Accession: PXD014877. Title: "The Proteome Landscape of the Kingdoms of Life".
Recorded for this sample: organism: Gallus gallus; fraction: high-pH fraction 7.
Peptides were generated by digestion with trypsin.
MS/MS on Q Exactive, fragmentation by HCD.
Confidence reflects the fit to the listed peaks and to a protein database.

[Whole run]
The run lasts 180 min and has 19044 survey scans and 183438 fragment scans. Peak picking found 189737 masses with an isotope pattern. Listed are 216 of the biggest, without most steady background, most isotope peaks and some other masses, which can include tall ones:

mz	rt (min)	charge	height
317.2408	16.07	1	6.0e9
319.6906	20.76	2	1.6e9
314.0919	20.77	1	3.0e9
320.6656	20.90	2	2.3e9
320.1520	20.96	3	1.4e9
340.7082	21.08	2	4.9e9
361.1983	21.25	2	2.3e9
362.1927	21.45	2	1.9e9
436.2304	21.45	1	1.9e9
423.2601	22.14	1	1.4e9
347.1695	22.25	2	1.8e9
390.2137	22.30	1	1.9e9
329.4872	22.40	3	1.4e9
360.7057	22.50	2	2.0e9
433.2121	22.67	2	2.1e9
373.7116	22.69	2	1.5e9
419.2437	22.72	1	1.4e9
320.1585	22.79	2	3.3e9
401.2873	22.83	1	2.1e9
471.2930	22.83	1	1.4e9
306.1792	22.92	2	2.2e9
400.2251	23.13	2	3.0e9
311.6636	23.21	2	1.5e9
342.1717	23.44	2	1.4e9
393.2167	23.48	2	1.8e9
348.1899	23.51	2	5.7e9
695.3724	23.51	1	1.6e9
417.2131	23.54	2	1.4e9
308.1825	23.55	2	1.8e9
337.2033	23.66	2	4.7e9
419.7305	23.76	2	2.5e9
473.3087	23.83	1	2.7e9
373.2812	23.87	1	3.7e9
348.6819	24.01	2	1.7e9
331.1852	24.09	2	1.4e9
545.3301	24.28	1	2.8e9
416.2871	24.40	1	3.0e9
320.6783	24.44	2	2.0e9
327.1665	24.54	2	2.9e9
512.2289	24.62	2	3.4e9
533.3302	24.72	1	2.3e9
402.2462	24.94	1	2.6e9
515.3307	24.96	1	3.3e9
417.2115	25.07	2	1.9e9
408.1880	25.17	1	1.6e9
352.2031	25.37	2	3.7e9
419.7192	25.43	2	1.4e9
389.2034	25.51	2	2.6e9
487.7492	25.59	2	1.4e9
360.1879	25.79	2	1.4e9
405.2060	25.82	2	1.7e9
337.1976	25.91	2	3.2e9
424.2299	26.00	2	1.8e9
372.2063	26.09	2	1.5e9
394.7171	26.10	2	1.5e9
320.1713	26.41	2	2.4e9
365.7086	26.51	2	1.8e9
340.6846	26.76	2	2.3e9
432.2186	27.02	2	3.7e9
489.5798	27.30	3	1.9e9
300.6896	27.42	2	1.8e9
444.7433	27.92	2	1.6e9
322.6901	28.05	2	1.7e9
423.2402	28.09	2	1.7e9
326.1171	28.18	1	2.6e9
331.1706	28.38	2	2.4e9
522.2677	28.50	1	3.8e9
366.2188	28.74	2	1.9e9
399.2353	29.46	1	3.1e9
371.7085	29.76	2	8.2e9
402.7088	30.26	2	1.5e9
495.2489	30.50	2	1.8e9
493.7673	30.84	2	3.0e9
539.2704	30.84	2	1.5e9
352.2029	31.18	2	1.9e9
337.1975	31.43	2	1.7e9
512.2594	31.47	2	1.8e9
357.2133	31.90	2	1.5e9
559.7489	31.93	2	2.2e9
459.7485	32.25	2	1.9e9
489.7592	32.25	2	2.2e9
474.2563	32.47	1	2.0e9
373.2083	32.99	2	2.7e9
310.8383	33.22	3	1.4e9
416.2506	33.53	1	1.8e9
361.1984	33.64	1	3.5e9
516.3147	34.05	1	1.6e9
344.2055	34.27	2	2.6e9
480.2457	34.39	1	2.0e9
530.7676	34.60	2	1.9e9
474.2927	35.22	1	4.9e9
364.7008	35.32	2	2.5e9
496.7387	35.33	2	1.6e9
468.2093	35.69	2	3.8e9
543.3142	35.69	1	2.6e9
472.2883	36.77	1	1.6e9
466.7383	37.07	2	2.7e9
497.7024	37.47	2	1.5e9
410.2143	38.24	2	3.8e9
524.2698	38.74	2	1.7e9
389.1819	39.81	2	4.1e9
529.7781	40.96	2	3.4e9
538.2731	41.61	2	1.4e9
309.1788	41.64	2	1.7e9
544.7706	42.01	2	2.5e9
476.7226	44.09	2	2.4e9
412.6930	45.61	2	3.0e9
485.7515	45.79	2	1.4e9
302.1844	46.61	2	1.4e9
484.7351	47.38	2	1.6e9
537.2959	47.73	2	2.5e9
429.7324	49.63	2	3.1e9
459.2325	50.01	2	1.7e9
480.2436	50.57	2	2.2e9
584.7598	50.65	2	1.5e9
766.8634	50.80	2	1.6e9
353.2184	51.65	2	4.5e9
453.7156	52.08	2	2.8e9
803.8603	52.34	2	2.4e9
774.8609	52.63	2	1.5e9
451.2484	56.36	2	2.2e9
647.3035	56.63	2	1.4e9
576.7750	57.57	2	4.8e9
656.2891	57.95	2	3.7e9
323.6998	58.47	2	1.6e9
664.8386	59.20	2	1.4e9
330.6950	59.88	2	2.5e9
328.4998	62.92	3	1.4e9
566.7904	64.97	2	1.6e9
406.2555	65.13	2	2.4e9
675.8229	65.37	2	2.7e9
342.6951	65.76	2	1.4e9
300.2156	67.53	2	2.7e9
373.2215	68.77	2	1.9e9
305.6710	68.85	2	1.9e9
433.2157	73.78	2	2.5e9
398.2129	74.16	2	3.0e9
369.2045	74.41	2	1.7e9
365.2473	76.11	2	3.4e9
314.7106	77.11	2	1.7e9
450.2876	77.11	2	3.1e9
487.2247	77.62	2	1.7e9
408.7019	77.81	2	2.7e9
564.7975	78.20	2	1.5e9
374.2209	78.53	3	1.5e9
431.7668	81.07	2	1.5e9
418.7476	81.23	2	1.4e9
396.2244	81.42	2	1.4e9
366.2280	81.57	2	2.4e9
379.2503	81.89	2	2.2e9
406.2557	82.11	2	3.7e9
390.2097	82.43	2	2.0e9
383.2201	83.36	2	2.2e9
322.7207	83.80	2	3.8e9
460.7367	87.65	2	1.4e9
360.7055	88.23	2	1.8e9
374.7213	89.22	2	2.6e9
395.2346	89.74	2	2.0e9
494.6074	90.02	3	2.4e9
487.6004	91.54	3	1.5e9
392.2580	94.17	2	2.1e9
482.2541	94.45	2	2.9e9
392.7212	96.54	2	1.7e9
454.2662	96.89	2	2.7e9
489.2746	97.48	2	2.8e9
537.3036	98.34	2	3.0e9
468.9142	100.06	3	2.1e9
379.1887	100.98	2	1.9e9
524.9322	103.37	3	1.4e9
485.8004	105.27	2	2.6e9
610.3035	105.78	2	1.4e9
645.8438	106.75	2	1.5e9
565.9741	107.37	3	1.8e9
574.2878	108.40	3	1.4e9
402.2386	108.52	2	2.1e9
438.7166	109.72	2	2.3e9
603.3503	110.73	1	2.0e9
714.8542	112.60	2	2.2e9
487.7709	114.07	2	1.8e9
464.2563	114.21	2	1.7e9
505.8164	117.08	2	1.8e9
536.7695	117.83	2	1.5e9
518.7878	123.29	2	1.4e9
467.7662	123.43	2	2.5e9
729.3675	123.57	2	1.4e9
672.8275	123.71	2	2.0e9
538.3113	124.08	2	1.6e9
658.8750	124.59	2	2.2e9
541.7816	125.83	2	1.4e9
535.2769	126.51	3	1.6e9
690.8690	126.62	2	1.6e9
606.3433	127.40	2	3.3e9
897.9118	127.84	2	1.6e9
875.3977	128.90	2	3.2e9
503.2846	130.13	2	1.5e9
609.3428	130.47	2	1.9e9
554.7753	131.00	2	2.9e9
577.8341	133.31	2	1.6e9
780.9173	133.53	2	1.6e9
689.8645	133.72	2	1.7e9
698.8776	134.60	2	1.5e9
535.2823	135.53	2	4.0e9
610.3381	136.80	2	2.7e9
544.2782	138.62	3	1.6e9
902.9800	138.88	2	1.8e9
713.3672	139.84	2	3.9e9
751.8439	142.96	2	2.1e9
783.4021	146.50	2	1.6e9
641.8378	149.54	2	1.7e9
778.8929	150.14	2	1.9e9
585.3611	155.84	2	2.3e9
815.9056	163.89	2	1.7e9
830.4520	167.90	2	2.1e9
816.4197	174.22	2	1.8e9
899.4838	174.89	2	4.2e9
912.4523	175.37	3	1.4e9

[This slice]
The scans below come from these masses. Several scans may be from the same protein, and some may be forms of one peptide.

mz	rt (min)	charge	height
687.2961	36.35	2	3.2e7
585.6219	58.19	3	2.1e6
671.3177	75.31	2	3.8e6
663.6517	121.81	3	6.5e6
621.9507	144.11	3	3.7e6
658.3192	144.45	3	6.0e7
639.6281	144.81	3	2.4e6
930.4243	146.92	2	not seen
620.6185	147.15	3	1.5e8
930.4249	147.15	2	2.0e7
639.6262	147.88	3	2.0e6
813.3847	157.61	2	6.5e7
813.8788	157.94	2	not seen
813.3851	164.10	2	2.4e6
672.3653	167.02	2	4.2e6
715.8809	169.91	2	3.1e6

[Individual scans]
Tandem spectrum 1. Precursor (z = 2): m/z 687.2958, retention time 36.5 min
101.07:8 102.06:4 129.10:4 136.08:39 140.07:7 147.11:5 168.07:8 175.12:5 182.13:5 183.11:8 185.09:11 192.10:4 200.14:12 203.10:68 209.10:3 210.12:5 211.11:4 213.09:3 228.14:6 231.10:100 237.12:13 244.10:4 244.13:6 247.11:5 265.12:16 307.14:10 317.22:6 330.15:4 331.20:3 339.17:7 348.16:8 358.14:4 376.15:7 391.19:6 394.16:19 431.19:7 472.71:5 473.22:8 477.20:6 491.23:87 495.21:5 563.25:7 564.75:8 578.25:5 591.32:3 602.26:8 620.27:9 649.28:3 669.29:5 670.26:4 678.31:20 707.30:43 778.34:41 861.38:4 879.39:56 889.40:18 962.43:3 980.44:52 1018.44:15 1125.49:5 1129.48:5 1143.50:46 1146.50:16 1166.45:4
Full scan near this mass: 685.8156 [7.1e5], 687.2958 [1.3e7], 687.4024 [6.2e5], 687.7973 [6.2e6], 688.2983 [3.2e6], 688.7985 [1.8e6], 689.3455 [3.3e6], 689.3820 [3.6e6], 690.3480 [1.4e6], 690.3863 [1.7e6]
Interpreted peaks: y1+ = 147.11, y2+ = 307.14, y4+ = 491.23, y5+ = 620.27, y6+ = 707.30, y7+ = 778.34, y8+ = 879.39, y10+ = 1143.50, b2+ = 231.10, b3+ = 394.16, b4+ = 495.21, y1-H2O+ = 129.10, y4-H2O+ = 473.22, y5-H2O+ = 602.26, y8-H2O+ = 861.38, y8-H2O++ = 431.19, y9-H2O+ = 962.43, y10-H2O+ = 1125.49, y10-H2O++ = 563.25, b2-H2O+ = 213.09, b3-H2O+ = 376.15, b4-H2O+ = 477.20, b5-H2O+ = 578.25, b6-H2O+ = 649.28, a2+ = 203.10, PS internal = 185.09, YT-CO internal = 237.12, YT-H2O internal = 247.11, YT internal = 265.12, imm(E) = 102.06, imm(Y) = 136.08
Call: TEYTTASEPSC(cam)K (confidence 99%)
Protein: Deoxynucleoside triphosphate triphosphohydrolase SAMHD1 (SAMHD1, Q5ZJL9)

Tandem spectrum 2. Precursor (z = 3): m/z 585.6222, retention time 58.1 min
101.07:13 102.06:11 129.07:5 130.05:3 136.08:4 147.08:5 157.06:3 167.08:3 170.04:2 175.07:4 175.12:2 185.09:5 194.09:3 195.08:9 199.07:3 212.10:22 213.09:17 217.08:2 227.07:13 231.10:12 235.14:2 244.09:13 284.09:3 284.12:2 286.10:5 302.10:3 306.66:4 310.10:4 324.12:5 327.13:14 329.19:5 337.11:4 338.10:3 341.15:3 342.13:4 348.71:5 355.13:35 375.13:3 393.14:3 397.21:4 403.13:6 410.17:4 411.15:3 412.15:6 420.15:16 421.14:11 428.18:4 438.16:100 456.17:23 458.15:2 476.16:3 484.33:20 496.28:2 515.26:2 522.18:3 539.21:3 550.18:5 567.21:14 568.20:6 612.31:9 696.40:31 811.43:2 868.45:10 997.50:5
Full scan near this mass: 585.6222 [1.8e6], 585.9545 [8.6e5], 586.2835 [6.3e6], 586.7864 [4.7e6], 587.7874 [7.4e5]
Interpreted peaks: y1+ = 175.12, y3+ = 329.19, y5+ = 515.26, y6+ = 612.31, y6++ = 306.66, b3-NH3+ = 397.21, a1+ = 102.06, imm(Q) = 101.07
Call: EVK(cam)QLEEETPADGPR (confidence 20%); alternatively (cam)-EVKQLEEETPADGPR (confidence 10%)
Positional isomers that this scan does not fully resolve.
Protein: NADH dehydrogenase [ubiquinone] 1 beta subcomplex subunit 9 (NDUFB9, A0A1D5PNM0), if the peptide is right

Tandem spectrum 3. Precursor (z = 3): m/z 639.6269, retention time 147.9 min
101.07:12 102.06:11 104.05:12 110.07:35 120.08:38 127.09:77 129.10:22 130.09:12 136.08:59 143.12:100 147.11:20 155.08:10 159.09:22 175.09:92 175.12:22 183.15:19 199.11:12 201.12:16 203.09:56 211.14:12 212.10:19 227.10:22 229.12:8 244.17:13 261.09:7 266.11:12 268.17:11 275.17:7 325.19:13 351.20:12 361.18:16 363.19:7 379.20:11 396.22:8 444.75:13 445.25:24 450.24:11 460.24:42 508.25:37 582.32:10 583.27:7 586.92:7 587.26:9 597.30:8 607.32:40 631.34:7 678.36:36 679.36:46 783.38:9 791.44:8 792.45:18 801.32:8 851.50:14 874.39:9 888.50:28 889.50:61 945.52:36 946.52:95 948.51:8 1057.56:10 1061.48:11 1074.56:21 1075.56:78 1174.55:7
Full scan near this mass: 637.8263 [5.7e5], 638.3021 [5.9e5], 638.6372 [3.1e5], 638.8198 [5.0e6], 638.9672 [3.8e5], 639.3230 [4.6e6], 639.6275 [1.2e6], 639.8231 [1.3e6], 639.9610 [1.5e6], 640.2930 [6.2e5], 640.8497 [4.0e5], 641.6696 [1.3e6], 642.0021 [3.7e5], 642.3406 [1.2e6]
Interpreted peaks: y1+ = 147.11, y3+ = 363.19, y4+ = 460.24, y5+ = 597.30, y6+ = 783.38, y8+ = 1061.48, y9+ = 1174.55, b2+ = 211.14, y1-H2O+ = 129.10, y1-NH3+ = 130.09, b3-H2O+ = 379.20, a2+ = 183.15, imm(E) = 102.06, imm(H) = 110.07, imm(Y) = 136.08, imm(W) = 159.09
Call: LPE(cam)WC(cam)LDYWHPSEK (confidence 50%); alternatively (cam)-LPEWC(cam)LDYWHPSEK (confidence 25%)
Positional isomers that this scan does not fully resolve.
Protein: NADH dehydrogenase [ubiquinone] 1 beta subcomplex subunit 9 (NDUFB9, A0A1D5PNM0), if the peptide is right

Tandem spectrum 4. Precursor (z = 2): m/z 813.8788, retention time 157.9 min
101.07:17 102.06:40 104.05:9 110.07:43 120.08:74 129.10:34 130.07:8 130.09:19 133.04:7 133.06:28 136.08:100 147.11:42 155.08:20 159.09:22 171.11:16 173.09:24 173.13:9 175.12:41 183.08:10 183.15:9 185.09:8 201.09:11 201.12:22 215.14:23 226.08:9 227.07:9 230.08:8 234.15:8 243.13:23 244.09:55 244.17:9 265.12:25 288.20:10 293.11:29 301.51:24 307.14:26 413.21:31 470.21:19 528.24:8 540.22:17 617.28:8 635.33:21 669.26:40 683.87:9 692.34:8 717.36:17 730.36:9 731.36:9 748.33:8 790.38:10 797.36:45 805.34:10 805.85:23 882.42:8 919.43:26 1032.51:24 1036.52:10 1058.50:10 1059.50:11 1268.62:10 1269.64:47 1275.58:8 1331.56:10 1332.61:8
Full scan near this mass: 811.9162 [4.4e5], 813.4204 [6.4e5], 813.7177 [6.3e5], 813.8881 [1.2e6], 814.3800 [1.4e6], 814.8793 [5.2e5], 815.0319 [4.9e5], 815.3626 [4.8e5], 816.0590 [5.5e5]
Interpreted peaks: y1+ = 147.11, y2+ = 307.14, y3+ = 470.21, y4+ = 617.28, y5+ = 730.36, y8+ = 1059.50, y10+ = 1269.64, y11++ = 692.34, b2+ = 244.09, y1-H2O+ = 129.10, y1-NH3+ = 130.09, b2-H2O+ = 226.08, b2-NH3+ = 227.07, imm(Q) = 101.07, imm(F) = 120.08, imm(C(cam)) = 133.04, imm(Y) = 136.08
Call: DQNPIDN(deam)VLFYC(cam)K (confidence 75%); alternatively DQN(deam)PIDNVLFYC(cam)K (confidence 10%)
Positional isomers that this scan does not fully resolve.
Protein: Deoxynucleoside triphosphate triphosphohydrolase SAMHD1 (SAMHD1, Q5ZJL9)

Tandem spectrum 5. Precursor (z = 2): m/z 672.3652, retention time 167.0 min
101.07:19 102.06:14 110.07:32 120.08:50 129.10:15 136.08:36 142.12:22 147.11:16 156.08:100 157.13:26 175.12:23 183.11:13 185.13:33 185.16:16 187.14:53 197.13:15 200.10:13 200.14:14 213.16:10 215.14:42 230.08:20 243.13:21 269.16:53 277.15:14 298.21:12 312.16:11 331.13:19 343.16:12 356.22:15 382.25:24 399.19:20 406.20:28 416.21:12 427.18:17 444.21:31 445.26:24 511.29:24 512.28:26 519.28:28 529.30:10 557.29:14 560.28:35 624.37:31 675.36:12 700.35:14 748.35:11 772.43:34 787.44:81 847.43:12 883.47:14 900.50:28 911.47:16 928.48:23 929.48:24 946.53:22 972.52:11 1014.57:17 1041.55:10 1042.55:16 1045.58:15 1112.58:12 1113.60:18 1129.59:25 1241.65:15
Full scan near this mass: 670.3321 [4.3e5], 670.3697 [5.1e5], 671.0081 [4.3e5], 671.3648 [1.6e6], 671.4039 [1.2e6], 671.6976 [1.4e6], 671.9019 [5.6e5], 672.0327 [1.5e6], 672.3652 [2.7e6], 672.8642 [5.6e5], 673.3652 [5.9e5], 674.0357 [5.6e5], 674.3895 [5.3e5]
Interpreted peaks: y1+ = 156.08, y2+ = 269.16, y3+ = 382.25, y4+ = 511.29, y5+ = 624.37, y6+ = 787.44, y8+ = 1014.57, y9+ = 1129.59, b2+ = 215.14, b4+ = 444.21, b5+ = 557.29, b2-H2O+ = 197.13, b3-H2O+ = 312.16, b4-NH3+ = 427.18, a2+ = 187.14, a4+ = 416.21, a5+ = 529.30, DN internal = 230.08, LE internal = 243.13, IY internal = 277.15, TDN internal = 331.13, DNI internal = 343.16, LEI internal = 356.22, YLE internal = 406.20, IYLE internal = 519.28, imm(E) = 102.06, imm(H) = 110.07, imm(Y) = 136.08
Call: LTDNIYLEILH (confidence 99%)
Protein: Deoxynucleoside triphosphate triphosphohydrolase SAMHD1 (SAMHD1, Q5ZJL9)

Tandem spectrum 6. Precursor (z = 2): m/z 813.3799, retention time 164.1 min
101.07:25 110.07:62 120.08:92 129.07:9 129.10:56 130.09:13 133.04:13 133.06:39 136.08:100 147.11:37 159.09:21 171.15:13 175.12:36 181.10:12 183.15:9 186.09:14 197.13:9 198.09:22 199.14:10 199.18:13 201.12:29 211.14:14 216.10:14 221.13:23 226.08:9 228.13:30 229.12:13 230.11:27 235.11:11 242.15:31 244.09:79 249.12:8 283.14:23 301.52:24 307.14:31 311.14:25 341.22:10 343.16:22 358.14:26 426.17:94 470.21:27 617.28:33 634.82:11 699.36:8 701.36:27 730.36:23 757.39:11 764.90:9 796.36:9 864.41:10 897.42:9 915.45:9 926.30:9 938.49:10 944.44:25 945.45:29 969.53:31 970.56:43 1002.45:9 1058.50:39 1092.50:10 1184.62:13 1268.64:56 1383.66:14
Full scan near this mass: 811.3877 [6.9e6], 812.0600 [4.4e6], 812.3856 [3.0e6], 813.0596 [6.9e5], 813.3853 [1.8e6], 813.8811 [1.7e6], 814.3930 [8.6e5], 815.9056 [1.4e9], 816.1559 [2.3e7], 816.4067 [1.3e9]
Interpreted peaks: y1+ = 147.11, y2+ = 307.14, y3+ = 470.21, y4+ = 617.28, y5+ = 730.36, y8+ = 1058.50, y10+ = 1268.64, y10++ = 634.82, b2+ = 244.09, b3+ = 358.14, y1-H2O+ = 129.10, y1-NH3+ = 130.09, b2-H2O+ = 226.08, a2+ = 216.10, IDN internal = 343.16, imm(Q) = 101.07, imm(F) = 120.08, imm(C(cam)) = 133.04, imm(Y) = 136.08
Call: DQNPIDNVLFYC(cam)K (confidence 90%)
Protein: Deoxynucleoside triphosphate triphosphohydrolase SAMHD1 (SAMHD1, Q5ZJL9)

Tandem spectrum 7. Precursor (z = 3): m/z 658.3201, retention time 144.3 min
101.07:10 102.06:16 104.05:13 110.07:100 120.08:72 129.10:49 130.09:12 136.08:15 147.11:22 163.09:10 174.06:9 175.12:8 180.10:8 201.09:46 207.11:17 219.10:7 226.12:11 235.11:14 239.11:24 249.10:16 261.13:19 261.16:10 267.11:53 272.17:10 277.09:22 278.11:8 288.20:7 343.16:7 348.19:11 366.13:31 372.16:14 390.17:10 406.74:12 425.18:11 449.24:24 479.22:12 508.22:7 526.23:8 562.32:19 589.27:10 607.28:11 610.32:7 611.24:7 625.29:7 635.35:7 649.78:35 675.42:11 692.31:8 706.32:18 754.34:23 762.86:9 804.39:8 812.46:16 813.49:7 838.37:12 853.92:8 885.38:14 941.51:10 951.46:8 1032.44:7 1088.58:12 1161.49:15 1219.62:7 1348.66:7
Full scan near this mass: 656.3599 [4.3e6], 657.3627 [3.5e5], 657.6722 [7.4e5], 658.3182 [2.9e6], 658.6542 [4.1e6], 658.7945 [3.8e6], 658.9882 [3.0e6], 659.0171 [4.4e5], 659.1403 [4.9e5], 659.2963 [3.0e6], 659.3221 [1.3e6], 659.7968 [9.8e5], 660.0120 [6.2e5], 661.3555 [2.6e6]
Interpreted peaks: y1+ = 147.11, y2+ = 261.16, y3+ = 348.19, y4+ = 449.24, y5+ = 562.32, y7+ = 812.46, y7++ = 406.74, y8+ = 941.51, y9+ = 1088.58, y10+ = 1219.62, y10++ = 610.32, y11+ = 1348.66, y15++ = 853.92, b2+ = 267.11, b5+ = 526.23, b6+ = 625.29, b7+ = 754.34, b8+ = 885.38, b9+ = 1032.44, b10+ = 1161.49, b11++ = 649.78, b12++ = 706.32, b13++ = 762.86, y1-H2O+ = 129.10, y1-NH3+ = 130.09, b2-H2O+ = 249.10, b5-H2O+ = 508.22, b6-H2O+ = 607.28, b14-H2O++ = 804.39, a2+ = 239.11, imm(E) = 102.06, imm(M) = 104.05, imm(H) = 110.07, imm(F) = 120.08
Call: HETASVEMFEHLITSNK (confidence 99%)
Protein: Deoxynucleoside triphosphate triphosphohydrolase SAMHD1 (SAMHD1, Q5ZJL9)

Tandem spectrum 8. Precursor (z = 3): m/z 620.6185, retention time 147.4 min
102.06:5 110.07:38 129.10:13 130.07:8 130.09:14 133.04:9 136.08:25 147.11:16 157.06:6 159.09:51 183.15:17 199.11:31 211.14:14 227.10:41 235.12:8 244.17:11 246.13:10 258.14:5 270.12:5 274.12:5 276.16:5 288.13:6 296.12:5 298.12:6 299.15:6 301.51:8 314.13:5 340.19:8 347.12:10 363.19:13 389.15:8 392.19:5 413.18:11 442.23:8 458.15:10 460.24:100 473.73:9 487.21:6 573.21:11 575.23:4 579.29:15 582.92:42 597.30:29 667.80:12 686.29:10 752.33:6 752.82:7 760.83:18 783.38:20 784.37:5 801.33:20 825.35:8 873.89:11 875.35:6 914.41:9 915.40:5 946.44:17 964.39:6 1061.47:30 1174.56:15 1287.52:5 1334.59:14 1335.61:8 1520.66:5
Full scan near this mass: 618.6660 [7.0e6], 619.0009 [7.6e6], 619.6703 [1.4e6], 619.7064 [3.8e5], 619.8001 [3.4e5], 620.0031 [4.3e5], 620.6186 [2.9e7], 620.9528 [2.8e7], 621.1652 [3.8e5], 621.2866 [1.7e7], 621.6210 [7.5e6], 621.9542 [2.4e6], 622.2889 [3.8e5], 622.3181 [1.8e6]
Interpreted peaks: y1+ = 147.11, y2+ = 276.16, y3+ = 363.19, y4+ = 460.24, y5+ = 597.30, y5++ = 299.15, y6+ = 783.38, y6++ = 392.19, y7+ = 946.44, y7++ = 473.73, y8+ = 1061.47, y9+ = 1174.56, y10+ = 1334.59, y10++ = 667.80, y11+ = 1520.66, y11++ = 760.83, y12++ = 825.35, y13++ = 873.89, y13+++ = 582.92, b2+ = 211.14, b3+ = 340.19, b5+ = 686.29, b7+ = 914.41, y1-H2O+ = 129.10, y1-NH3+ = 130.09, y2-H2O+ = 258.14, y4-H2O+ = 442.23, y5-H2O+ = 579.29, y11-NH3++ = 752.33, a2+ = 183.15, PE-CO internal = 199.11, PE internal = 227.10, HP internal = 235.12, C(cam)L-CO internal = 246.13, C(cam)L internal = 274.12, PSE-H2O internal = 296.12, PSE internal = 314.13, WC(cam) internal = 347.12, C(cam)LD internal = 389.15, PEW internal = 413.18, YWH internal = 487.21, PEWC(cam) internal = 573.21, WC(cam)LD internal = 575.23, PEWC(cam)LD internal = 801.33, imm(E) = 102.06, imm(H) = 110.07, imm(C(cam)) = 133.04, imm(Y) = 136.08, imm(W) = 159.09, y11-NH3++ 13C = 752.82
Call: LPEWC(cam)LDYWHPSEK (confidence 99%)
Protein: NADH dehydrogenase [ubiquinone] 1 beta subcomplex subunit 9 (NDUFB9, A0A1D5PNM0)

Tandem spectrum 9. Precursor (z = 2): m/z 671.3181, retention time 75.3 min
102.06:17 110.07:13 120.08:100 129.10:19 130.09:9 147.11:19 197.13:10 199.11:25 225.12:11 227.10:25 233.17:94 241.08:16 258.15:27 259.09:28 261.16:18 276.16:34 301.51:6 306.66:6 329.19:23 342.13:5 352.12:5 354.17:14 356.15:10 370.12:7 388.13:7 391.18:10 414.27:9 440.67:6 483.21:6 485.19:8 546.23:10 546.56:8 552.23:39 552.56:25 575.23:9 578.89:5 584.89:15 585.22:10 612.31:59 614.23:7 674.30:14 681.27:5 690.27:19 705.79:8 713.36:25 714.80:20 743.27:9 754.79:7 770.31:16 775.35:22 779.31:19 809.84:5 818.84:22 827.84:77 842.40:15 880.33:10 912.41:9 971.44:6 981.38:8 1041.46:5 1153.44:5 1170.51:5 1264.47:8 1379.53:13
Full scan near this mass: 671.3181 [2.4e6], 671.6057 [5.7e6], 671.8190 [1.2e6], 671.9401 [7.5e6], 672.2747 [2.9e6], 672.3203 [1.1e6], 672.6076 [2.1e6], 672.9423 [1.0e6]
Interpreted peaks: y3+ = 329.19, y6+ = 612.31, y6++ = 306.66, y7+ = 713.36, y8+ = 842.40, y9+ = 971.44, b2-NH3+ = 225.12, b3-NH3+ = 354.17, b4-NH3+ = 483.21, imm(E) = 102.06
Call: QLEEETPADGPR (confidence 90%)
Protein: NADH dehydrogenase [ubiquinone] 1 beta subcomplex subunit 9 (NDUFB9, A0A1D5PNM0)

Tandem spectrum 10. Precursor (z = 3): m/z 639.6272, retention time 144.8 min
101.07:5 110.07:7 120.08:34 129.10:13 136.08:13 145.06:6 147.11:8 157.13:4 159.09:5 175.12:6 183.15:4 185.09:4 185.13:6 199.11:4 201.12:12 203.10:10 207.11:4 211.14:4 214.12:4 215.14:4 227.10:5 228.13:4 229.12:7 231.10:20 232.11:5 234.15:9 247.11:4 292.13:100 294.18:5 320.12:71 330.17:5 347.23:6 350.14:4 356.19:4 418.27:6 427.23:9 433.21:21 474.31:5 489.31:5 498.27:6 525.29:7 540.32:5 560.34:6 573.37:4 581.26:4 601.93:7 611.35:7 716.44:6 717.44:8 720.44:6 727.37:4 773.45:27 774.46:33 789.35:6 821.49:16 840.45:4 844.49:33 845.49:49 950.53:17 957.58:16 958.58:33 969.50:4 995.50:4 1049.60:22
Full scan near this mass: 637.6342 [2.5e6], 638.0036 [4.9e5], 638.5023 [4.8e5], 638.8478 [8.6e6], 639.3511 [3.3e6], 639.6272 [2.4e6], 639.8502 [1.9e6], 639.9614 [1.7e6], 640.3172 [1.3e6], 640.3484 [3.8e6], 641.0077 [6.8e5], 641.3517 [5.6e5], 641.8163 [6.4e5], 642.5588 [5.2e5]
Interpreted peaks: -
Call: unassigned

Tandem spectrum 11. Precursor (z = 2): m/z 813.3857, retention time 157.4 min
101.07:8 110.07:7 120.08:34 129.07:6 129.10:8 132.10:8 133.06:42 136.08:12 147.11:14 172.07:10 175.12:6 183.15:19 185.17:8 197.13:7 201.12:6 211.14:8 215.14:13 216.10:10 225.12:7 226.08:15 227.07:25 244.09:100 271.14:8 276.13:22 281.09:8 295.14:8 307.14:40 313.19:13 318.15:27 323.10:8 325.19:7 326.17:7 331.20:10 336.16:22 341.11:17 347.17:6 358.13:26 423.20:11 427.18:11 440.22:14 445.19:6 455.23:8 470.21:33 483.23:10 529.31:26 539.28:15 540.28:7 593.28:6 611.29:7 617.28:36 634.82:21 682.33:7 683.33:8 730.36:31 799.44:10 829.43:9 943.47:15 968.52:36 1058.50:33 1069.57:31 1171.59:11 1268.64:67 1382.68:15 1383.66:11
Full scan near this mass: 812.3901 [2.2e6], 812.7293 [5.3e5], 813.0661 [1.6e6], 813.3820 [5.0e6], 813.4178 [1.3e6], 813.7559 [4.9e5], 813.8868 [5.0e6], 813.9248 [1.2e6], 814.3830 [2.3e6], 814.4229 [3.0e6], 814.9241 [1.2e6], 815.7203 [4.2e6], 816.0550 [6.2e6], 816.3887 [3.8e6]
The same precursor as scan 6, but 7 min earlier. Shared peaks include that scan's y1+, y2+, y3+, y4+, y5+, y8+, y10+ and y10++.
Interpreted peaks: y1+ = 147.11, y2+ = 307.14, y3+ = 470.21, y4+ = 617.28, y5+ = 730.36, y6+ = 829.43, y7+ = 943.47, y8+ = 1058.50, y9+ = 1171.59, y10+ = 1268.64, y10++ = 634.82, y11+ = 1382.68, b2+ = 244.09, b3+ = 358.13, y1-H2O+ = 129.10, y11-NH3++ = 683.33, b2-H2O+ = 226.08, b2-NH3+ = 227.07, b3-NH3+ = 341.11, a2+ = 216.10, PI-CO internal = 183.15, PI internal = 211.14, NPI internal = 325.19, PID internal = 326.17, NPID internal = 440.22, PIDNV internal = 539.28, imm(Q) = 101.07, imm(F) = 120.08, imm(Y) = 136.08
Call: DQNPIDNVLFYC(cam)K (confidence 99%)
Protein: Deoxynucleoside triphosphate triphosphohydrolase SAMHD1 (SAMHD1, Q5ZJL9)

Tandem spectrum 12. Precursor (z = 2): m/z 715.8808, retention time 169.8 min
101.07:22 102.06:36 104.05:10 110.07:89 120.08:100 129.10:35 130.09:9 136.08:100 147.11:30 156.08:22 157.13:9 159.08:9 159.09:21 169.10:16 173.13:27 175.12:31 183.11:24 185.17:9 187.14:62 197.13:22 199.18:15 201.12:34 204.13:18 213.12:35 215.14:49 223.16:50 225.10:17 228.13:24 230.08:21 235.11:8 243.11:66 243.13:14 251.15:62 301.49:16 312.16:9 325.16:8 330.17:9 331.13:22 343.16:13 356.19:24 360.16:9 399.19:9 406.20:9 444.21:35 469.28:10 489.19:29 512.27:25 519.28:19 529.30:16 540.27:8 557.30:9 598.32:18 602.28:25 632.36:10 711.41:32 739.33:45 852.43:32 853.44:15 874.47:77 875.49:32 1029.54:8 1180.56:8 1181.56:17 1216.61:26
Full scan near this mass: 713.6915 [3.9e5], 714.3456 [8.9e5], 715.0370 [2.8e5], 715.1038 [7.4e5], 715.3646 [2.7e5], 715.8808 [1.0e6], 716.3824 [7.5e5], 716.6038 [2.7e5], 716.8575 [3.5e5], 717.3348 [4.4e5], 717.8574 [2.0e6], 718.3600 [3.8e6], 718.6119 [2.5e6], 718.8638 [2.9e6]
Against scan 5, the neutral mass is about 87.03 Da heavier. Recurring here: that scan's b2+, b4+ and b5+. Shifted by that mass: scan 5's y1+ to 243.11 (y2+ here), y2+ to 356.19 (y3+ here), y3+ to 469.28 (y4+ here), y4+ to 598.32 (y5+ here), y5+ to 711.41 (y6+ here).
Interpreted peaks: y2+ = 243.11, y3+ = 356.19, y4+ = 469.28, y5+ = 598.32, y6+ = 711.41, y7+ = 874.47, b2+ = 215.14, b3+ = 330.17, b4+ = 444.21, b5+ = 557.30, y2-H2O+ = 225.10, b2-H2O+ = 197.13, b3-H2O+ = 312.16, b5-NH3+ = 540.27, a2+ = 187.14, a5+ = 529.30, TDN internal = 331.13, YLE internal = 406.20, IYLE internal = 519.28, imm(E) = 102.06, imm(H) = 110.07, imm(Y) = 136.08
Call: LTDNIYLEILHS (confidence 99%)
Protein: Deoxynucleoside triphosphate triphosphohydrolase SAMHD1 (SAMHD1, Q5ZJL9)

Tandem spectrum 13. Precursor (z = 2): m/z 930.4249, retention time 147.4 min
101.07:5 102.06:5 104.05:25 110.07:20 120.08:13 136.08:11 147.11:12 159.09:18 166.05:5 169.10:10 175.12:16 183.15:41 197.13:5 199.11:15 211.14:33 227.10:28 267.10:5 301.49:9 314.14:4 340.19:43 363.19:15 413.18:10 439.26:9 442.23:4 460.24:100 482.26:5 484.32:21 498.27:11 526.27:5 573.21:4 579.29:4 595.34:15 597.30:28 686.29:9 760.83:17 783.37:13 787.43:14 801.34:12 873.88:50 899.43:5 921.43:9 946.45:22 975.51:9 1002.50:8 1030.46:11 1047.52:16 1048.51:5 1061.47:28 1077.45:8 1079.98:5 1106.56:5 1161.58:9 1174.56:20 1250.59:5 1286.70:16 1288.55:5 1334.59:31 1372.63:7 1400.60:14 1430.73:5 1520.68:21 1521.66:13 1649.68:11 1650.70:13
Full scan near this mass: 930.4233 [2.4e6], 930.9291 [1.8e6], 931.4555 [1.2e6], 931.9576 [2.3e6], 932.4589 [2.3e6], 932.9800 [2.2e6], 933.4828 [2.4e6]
The same neutral mass as scan 8, at another charge and at about the same time. Recurring here: that scan's y6+, y7+, y8+, y9+, y10+, y11+, y11++ and y13++.
Interpreted peaks: y1+ = 147.11, y3+ = 363.19, y4+ = 460.24, y5+ = 597.30, y6+ = 783.37, y7+ = 946.45, y8+ = 1061.47, y9+ = 1174.56, y10+ = 1334.59, y11+ = 1520.68, y11++ = 760.83, y12+ = 1649.68, y13++ = 873.88, b2+ = 211.14, b3+ = 340.19, b4+ = 526.27, b5+ = 686.29, b8+ = 1077.45, b10+ = 1400.60, y4-H2O+ = 442.23, y5-H2O+ = 579.29, a2+ = 183.15, a4+ = 498.27, parent-H2O++ = 921.43, PE-CO internal = 199.11, PE internal = 227.10, PSE internal = 314.14, PEW internal = 413.18, PEWC(cam) internal = 573.21, imm(E) = 102.06, imm(H) = 110.07, imm(Y) = 136.08, imm(W) = 159.09
Call: LPEWC(cam)LDYWHPSEK (confidence 99%)
Protein: NADH dehydrogenase [ubiquinone] 1 beta subcomplex subunit 9 (NDUFB9, A0A1D5PNM0)

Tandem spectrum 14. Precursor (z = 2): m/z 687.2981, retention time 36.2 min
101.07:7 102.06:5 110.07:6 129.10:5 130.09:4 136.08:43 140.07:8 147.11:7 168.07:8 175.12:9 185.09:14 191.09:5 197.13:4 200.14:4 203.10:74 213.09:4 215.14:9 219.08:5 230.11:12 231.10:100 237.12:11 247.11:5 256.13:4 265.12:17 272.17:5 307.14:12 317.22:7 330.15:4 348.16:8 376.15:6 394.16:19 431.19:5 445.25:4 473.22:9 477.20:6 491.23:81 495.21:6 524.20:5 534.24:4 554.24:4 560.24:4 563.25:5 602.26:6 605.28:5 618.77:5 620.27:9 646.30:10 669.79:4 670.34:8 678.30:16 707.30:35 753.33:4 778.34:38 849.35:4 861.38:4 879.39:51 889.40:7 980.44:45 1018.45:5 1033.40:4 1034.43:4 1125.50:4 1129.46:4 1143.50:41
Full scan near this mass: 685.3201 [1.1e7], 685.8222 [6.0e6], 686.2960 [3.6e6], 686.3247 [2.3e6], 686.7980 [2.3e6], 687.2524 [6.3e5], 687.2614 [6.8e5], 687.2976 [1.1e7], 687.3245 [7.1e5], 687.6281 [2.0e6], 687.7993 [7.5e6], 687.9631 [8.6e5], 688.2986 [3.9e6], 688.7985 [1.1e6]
Same precursor as scan 1 and at about the same time. Recurring here: that scan's y1+, y2+, y4+, y5+, y6+, y7+, y8+ and y10+.
Interpreted peaks: y1+ = 147.11, y2+ = 307.14, y4+ = 491.23, y5+ = 620.27, y6+ = 707.30, y7+ = 778.34, y8+ = 879.39, y10+ = 1143.50, b2+ = 231.10, b3+ = 394.16, b4+ = 495.21, y1-H2O+ = 129.10, y1-NH3+ = 130.09, y4-H2O+ = 473.22, y5-H2O+ = 602.26, y8-H2O+ = 861.38, y8-H2O++ = 431.19, y10-H2O+ = 1125.50, y10-H2O++ = 563.25, b2-H2O+ = 213.09, b3-H2O+ = 376.15, b4-H2O+ = 477.20, a2+ = 203.10, parent-H2O++ = 678.30, PS internal = 185.09, YT-CO internal = 237.12, YT-H2O internal = 247.11, YT internal = 265.12, imm(E) = 102.06, imm(Y) = 136.08
Call: TEYTTASEPSC(cam)K (confidence 99%)
Protein: Deoxynucleoside triphosphate triphosphohydrolase SAMHD1 (SAMHD1, Q5ZJL9)

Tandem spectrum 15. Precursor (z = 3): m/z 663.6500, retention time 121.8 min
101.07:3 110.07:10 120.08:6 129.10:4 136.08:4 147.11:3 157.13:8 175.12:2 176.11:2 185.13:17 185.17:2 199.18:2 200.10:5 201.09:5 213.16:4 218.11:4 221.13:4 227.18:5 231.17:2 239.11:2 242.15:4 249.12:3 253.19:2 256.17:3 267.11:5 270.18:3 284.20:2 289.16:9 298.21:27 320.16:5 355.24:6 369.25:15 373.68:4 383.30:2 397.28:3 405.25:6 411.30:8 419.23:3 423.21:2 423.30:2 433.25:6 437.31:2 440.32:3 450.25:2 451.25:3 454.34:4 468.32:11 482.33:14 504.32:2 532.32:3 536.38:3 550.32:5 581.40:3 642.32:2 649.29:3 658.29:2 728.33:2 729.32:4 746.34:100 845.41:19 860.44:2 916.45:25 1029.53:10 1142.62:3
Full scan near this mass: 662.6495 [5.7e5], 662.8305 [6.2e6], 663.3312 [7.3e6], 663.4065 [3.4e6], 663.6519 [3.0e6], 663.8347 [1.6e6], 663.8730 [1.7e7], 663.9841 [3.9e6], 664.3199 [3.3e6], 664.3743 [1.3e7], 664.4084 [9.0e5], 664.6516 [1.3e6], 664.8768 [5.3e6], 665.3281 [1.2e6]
Interpreted peaks: y1+ = 147.11, b2+ = 267.11, y1-H2O+ = 129.10, a2+ = 239.11, parent-CH4SO+++ = 642.32, imm(H) = 110.07, imm(F) = 120.08
Call: HETASVEM(ox)FEHLITSNK (confidence 60%)
Protein: Deoxynucleoside triphosphate triphosphohydrolase SAMHD1 (SAMHD1, Q5ZJL9), if the peptide is right

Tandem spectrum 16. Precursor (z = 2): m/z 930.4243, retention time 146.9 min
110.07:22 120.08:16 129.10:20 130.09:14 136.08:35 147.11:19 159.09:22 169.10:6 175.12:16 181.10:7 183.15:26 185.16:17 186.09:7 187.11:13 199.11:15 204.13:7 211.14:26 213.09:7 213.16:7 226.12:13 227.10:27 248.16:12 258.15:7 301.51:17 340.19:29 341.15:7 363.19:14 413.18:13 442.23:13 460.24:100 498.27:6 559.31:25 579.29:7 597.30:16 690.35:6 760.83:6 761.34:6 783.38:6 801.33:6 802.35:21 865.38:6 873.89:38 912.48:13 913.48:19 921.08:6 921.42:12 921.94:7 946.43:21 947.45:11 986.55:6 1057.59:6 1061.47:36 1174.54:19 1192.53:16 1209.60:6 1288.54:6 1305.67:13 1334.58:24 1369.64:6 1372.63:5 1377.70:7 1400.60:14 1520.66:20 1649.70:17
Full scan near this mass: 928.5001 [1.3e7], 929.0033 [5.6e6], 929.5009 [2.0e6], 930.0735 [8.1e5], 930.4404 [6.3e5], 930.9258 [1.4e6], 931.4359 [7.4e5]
The same neutral mass as scan 8, at another charge and at about the same time. Shared peaks include scan 8's y6+, y7+, y8+, y9+, y10+, y11+, y11++ and y13++.
Interpreted peaks: y1+ = 147.11, y3+ = 363.19, y4+ = 460.24, y5+ = 597.30, y6+ = 783.38, y7+ = 946.43, y8+ = 1061.47, y9+ = 1174.54, y10+ = 1334.58, y11+ = 1520.66, y11++ = 760.83, y12+ = 1649.70, y13++ = 873.89, b2+ = 211.14, b3+ = 340.19, b10+ = 1400.60, y1-H2O+ = 129.10, y1-NH3+ = 130.09, y2-H2O+ = 258.15, y4-H2O+ = 442.23, y5-H2O+ = 579.29, y13-NH3++ = 865.38, a2+ = 183.15, parent-H2O++ = 921.42, PE-CO internal = 199.11, PE internal = 227.10, PEW internal = 413.18, PEWC(cam)LD internal = 801.33, imm(H) = 110.07, imm(Y) = 136.08, imm(W) = 159.09, y11++ 13C = 761.34
Call: LPEWC(cam)LDYWHPSEK (confidence 99%)
Protein: NADH dehydrogenase [ubiquinone] 1 beta subcomplex subunit 9 (NDUFB9, A0A1D5PNM0)

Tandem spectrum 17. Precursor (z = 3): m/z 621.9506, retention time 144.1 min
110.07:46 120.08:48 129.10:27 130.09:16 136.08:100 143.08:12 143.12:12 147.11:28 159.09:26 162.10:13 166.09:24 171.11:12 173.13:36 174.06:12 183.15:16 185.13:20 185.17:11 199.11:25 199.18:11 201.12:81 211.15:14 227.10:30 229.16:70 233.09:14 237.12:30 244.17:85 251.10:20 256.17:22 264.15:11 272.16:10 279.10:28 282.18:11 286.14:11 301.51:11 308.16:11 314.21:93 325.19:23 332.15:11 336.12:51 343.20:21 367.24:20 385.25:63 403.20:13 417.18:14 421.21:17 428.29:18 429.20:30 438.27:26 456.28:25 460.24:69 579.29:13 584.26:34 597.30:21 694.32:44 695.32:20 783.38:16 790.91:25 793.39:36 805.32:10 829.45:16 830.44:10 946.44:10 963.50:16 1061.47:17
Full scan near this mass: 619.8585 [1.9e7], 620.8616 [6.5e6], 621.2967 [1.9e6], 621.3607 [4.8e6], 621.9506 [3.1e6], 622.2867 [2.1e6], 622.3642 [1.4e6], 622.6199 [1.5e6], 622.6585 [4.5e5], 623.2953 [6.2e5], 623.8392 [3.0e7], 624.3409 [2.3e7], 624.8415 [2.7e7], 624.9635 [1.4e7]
Against scan 13, the neutral mass is about 3.99 Da heavier. Shared peaks include that scan's b2+, y1+, y4+, y5+, y6+, y7+ and y8+.
Interpreted peaks: y1+ = 147.11, y4+ = 460.24, y5+ = 597.30, y6+ = 783.38, y7+ = 946.44, y8+ = 1061.47, y13+++ = 584.26, b2+ = 211.15, y1-H2O+ = 129.10, y1-NH3+ = 130.09, y5-H2O+ = 579.29, a2+ = 183.15, PEW(kyn) internal = 417.18, PEW(kyn)C(cam)LD internal = 805.32, imm(H) = 110.07, imm(Y) = 136.08, imm(W) = 159.09
Call: LPEW(kyn)C(cam)LDYWHPSEK (confidence 70%)
Protein: NADH dehydrogenase [ubiquinone] 1 beta subcomplex subunit 9 (NDUFB9, A0A1D5PNM0), if the peptide is right

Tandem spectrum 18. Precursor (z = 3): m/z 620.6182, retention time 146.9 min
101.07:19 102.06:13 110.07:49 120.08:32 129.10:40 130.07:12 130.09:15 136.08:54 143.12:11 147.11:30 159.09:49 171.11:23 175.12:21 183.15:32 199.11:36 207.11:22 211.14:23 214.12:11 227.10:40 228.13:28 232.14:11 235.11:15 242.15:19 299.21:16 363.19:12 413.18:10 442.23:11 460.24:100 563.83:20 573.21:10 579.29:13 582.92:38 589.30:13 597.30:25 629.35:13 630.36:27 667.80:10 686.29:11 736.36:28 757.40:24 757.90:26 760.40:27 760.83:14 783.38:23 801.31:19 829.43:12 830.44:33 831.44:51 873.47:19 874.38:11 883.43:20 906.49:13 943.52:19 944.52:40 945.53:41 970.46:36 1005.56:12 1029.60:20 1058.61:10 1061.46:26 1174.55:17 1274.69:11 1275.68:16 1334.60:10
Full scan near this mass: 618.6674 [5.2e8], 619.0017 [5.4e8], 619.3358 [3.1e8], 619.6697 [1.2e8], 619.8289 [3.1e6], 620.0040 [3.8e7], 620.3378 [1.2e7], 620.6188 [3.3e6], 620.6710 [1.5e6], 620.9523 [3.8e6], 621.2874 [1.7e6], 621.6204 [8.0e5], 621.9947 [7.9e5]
Same precursor as scan 8. Recurring here: that scan's y5+, y6+, y8+, y9+, y10+, y10++, y11++ and y13+++.
Interpreted peaks: y1+ = 147.11, y3+ = 363.19, y4+ = 460.24, y5+ = 597.30, y6+ = 783.38, y8+ = 1061.46, y9+ = 1174.55, y10+ = 1334.60, y10++ = 667.80, y11++ = 760.83, y13+++ = 582.92, b2+ = 211.14, b5+ = 686.29, y1-H2O+ = 129.10, y1-NH3+ = 130.09, y4-H2O+ = 442.23, y5-H2O+ = 579.29, a2+ = 183.15, PEW internal = 413.18, PEWC(cam) internal = 573.21, imm(E) = 102.06, imm(H) = 110.07, imm(Y) = 136.08, imm(W) = 159.09
Call: LPEWC(cam)LDYWHPSEK (confidence 99%)
Protein: NADH dehydrogenase [ubiquinone] 1 beta subcomplex subunit 9 (NDUFB9, A0A1D5PNM0)

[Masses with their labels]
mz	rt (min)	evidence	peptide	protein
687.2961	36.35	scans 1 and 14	TEYTTASEPSC(cam)K	SAMHD1
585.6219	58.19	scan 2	EVK(cam)QLEEETPADGPR (only a guess)	NDUFB9, if the peptide is right
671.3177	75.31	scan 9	QLEEETPADGPR	NDUFB9
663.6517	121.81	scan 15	HETASVEM(ox)FEHLITSNK (uncertain)	SAMHD1, if the peptide is right
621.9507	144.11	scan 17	LPEW(kyn)C(cam)LDYWHPSEK (uncertain)	NDUFB9, if the peptide is right
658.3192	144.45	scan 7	HETASVEMFEHLITSNK	SAMHD1
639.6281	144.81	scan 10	not assigned	-
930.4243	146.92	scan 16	LPEWC(cam)LDYWHPSEK	NDUFB9
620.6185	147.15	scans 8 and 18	LPEWC(cam)LDYWHPSEK	NDUFB9
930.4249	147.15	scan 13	LPEWC(cam)LDYWHPSEK	NDUFB9
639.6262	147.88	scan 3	LPE(cam)WC(cam)LDYWHPSEK (only a guess)	NDUFB9, if the peptide is right
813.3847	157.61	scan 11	DQNPIDNVLFYC(cam)K	SAMHD1
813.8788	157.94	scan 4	DQNPIDN(deam)VLFYC(cam)K (site uncertain)	SAMHD1
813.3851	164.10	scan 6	DQNPIDNVLFYC(cam)K	SAMHD1
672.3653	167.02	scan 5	LTDNIYLEILH	SAMHD1
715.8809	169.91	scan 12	LTDNIYLEILHS	SAMHD1

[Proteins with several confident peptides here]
- Scans 1, 4, 5, 6, 7, 11, 12 and 14: 5 peptides of Deoxynucleoside triphosphate triphosphohydrolase SAMHD1 (SAMHD1, Q5ZJL9). These scans cover residues 224-240, 413-424, 503-515 and 596-607 of its 614 residues. Scan 15 may belong here too.
- Scans 8, 9, 13, 16 and 18: 2 peptides of NADH dehydrogenase [ubiquinone] 1 beta subcomplex subunit 9 (NDUFB9, A0A1D5PNM0). These scans cover residues 94-107 and 134-145 of its 174 residues. Scans 2, 3 and 17 may belong here too.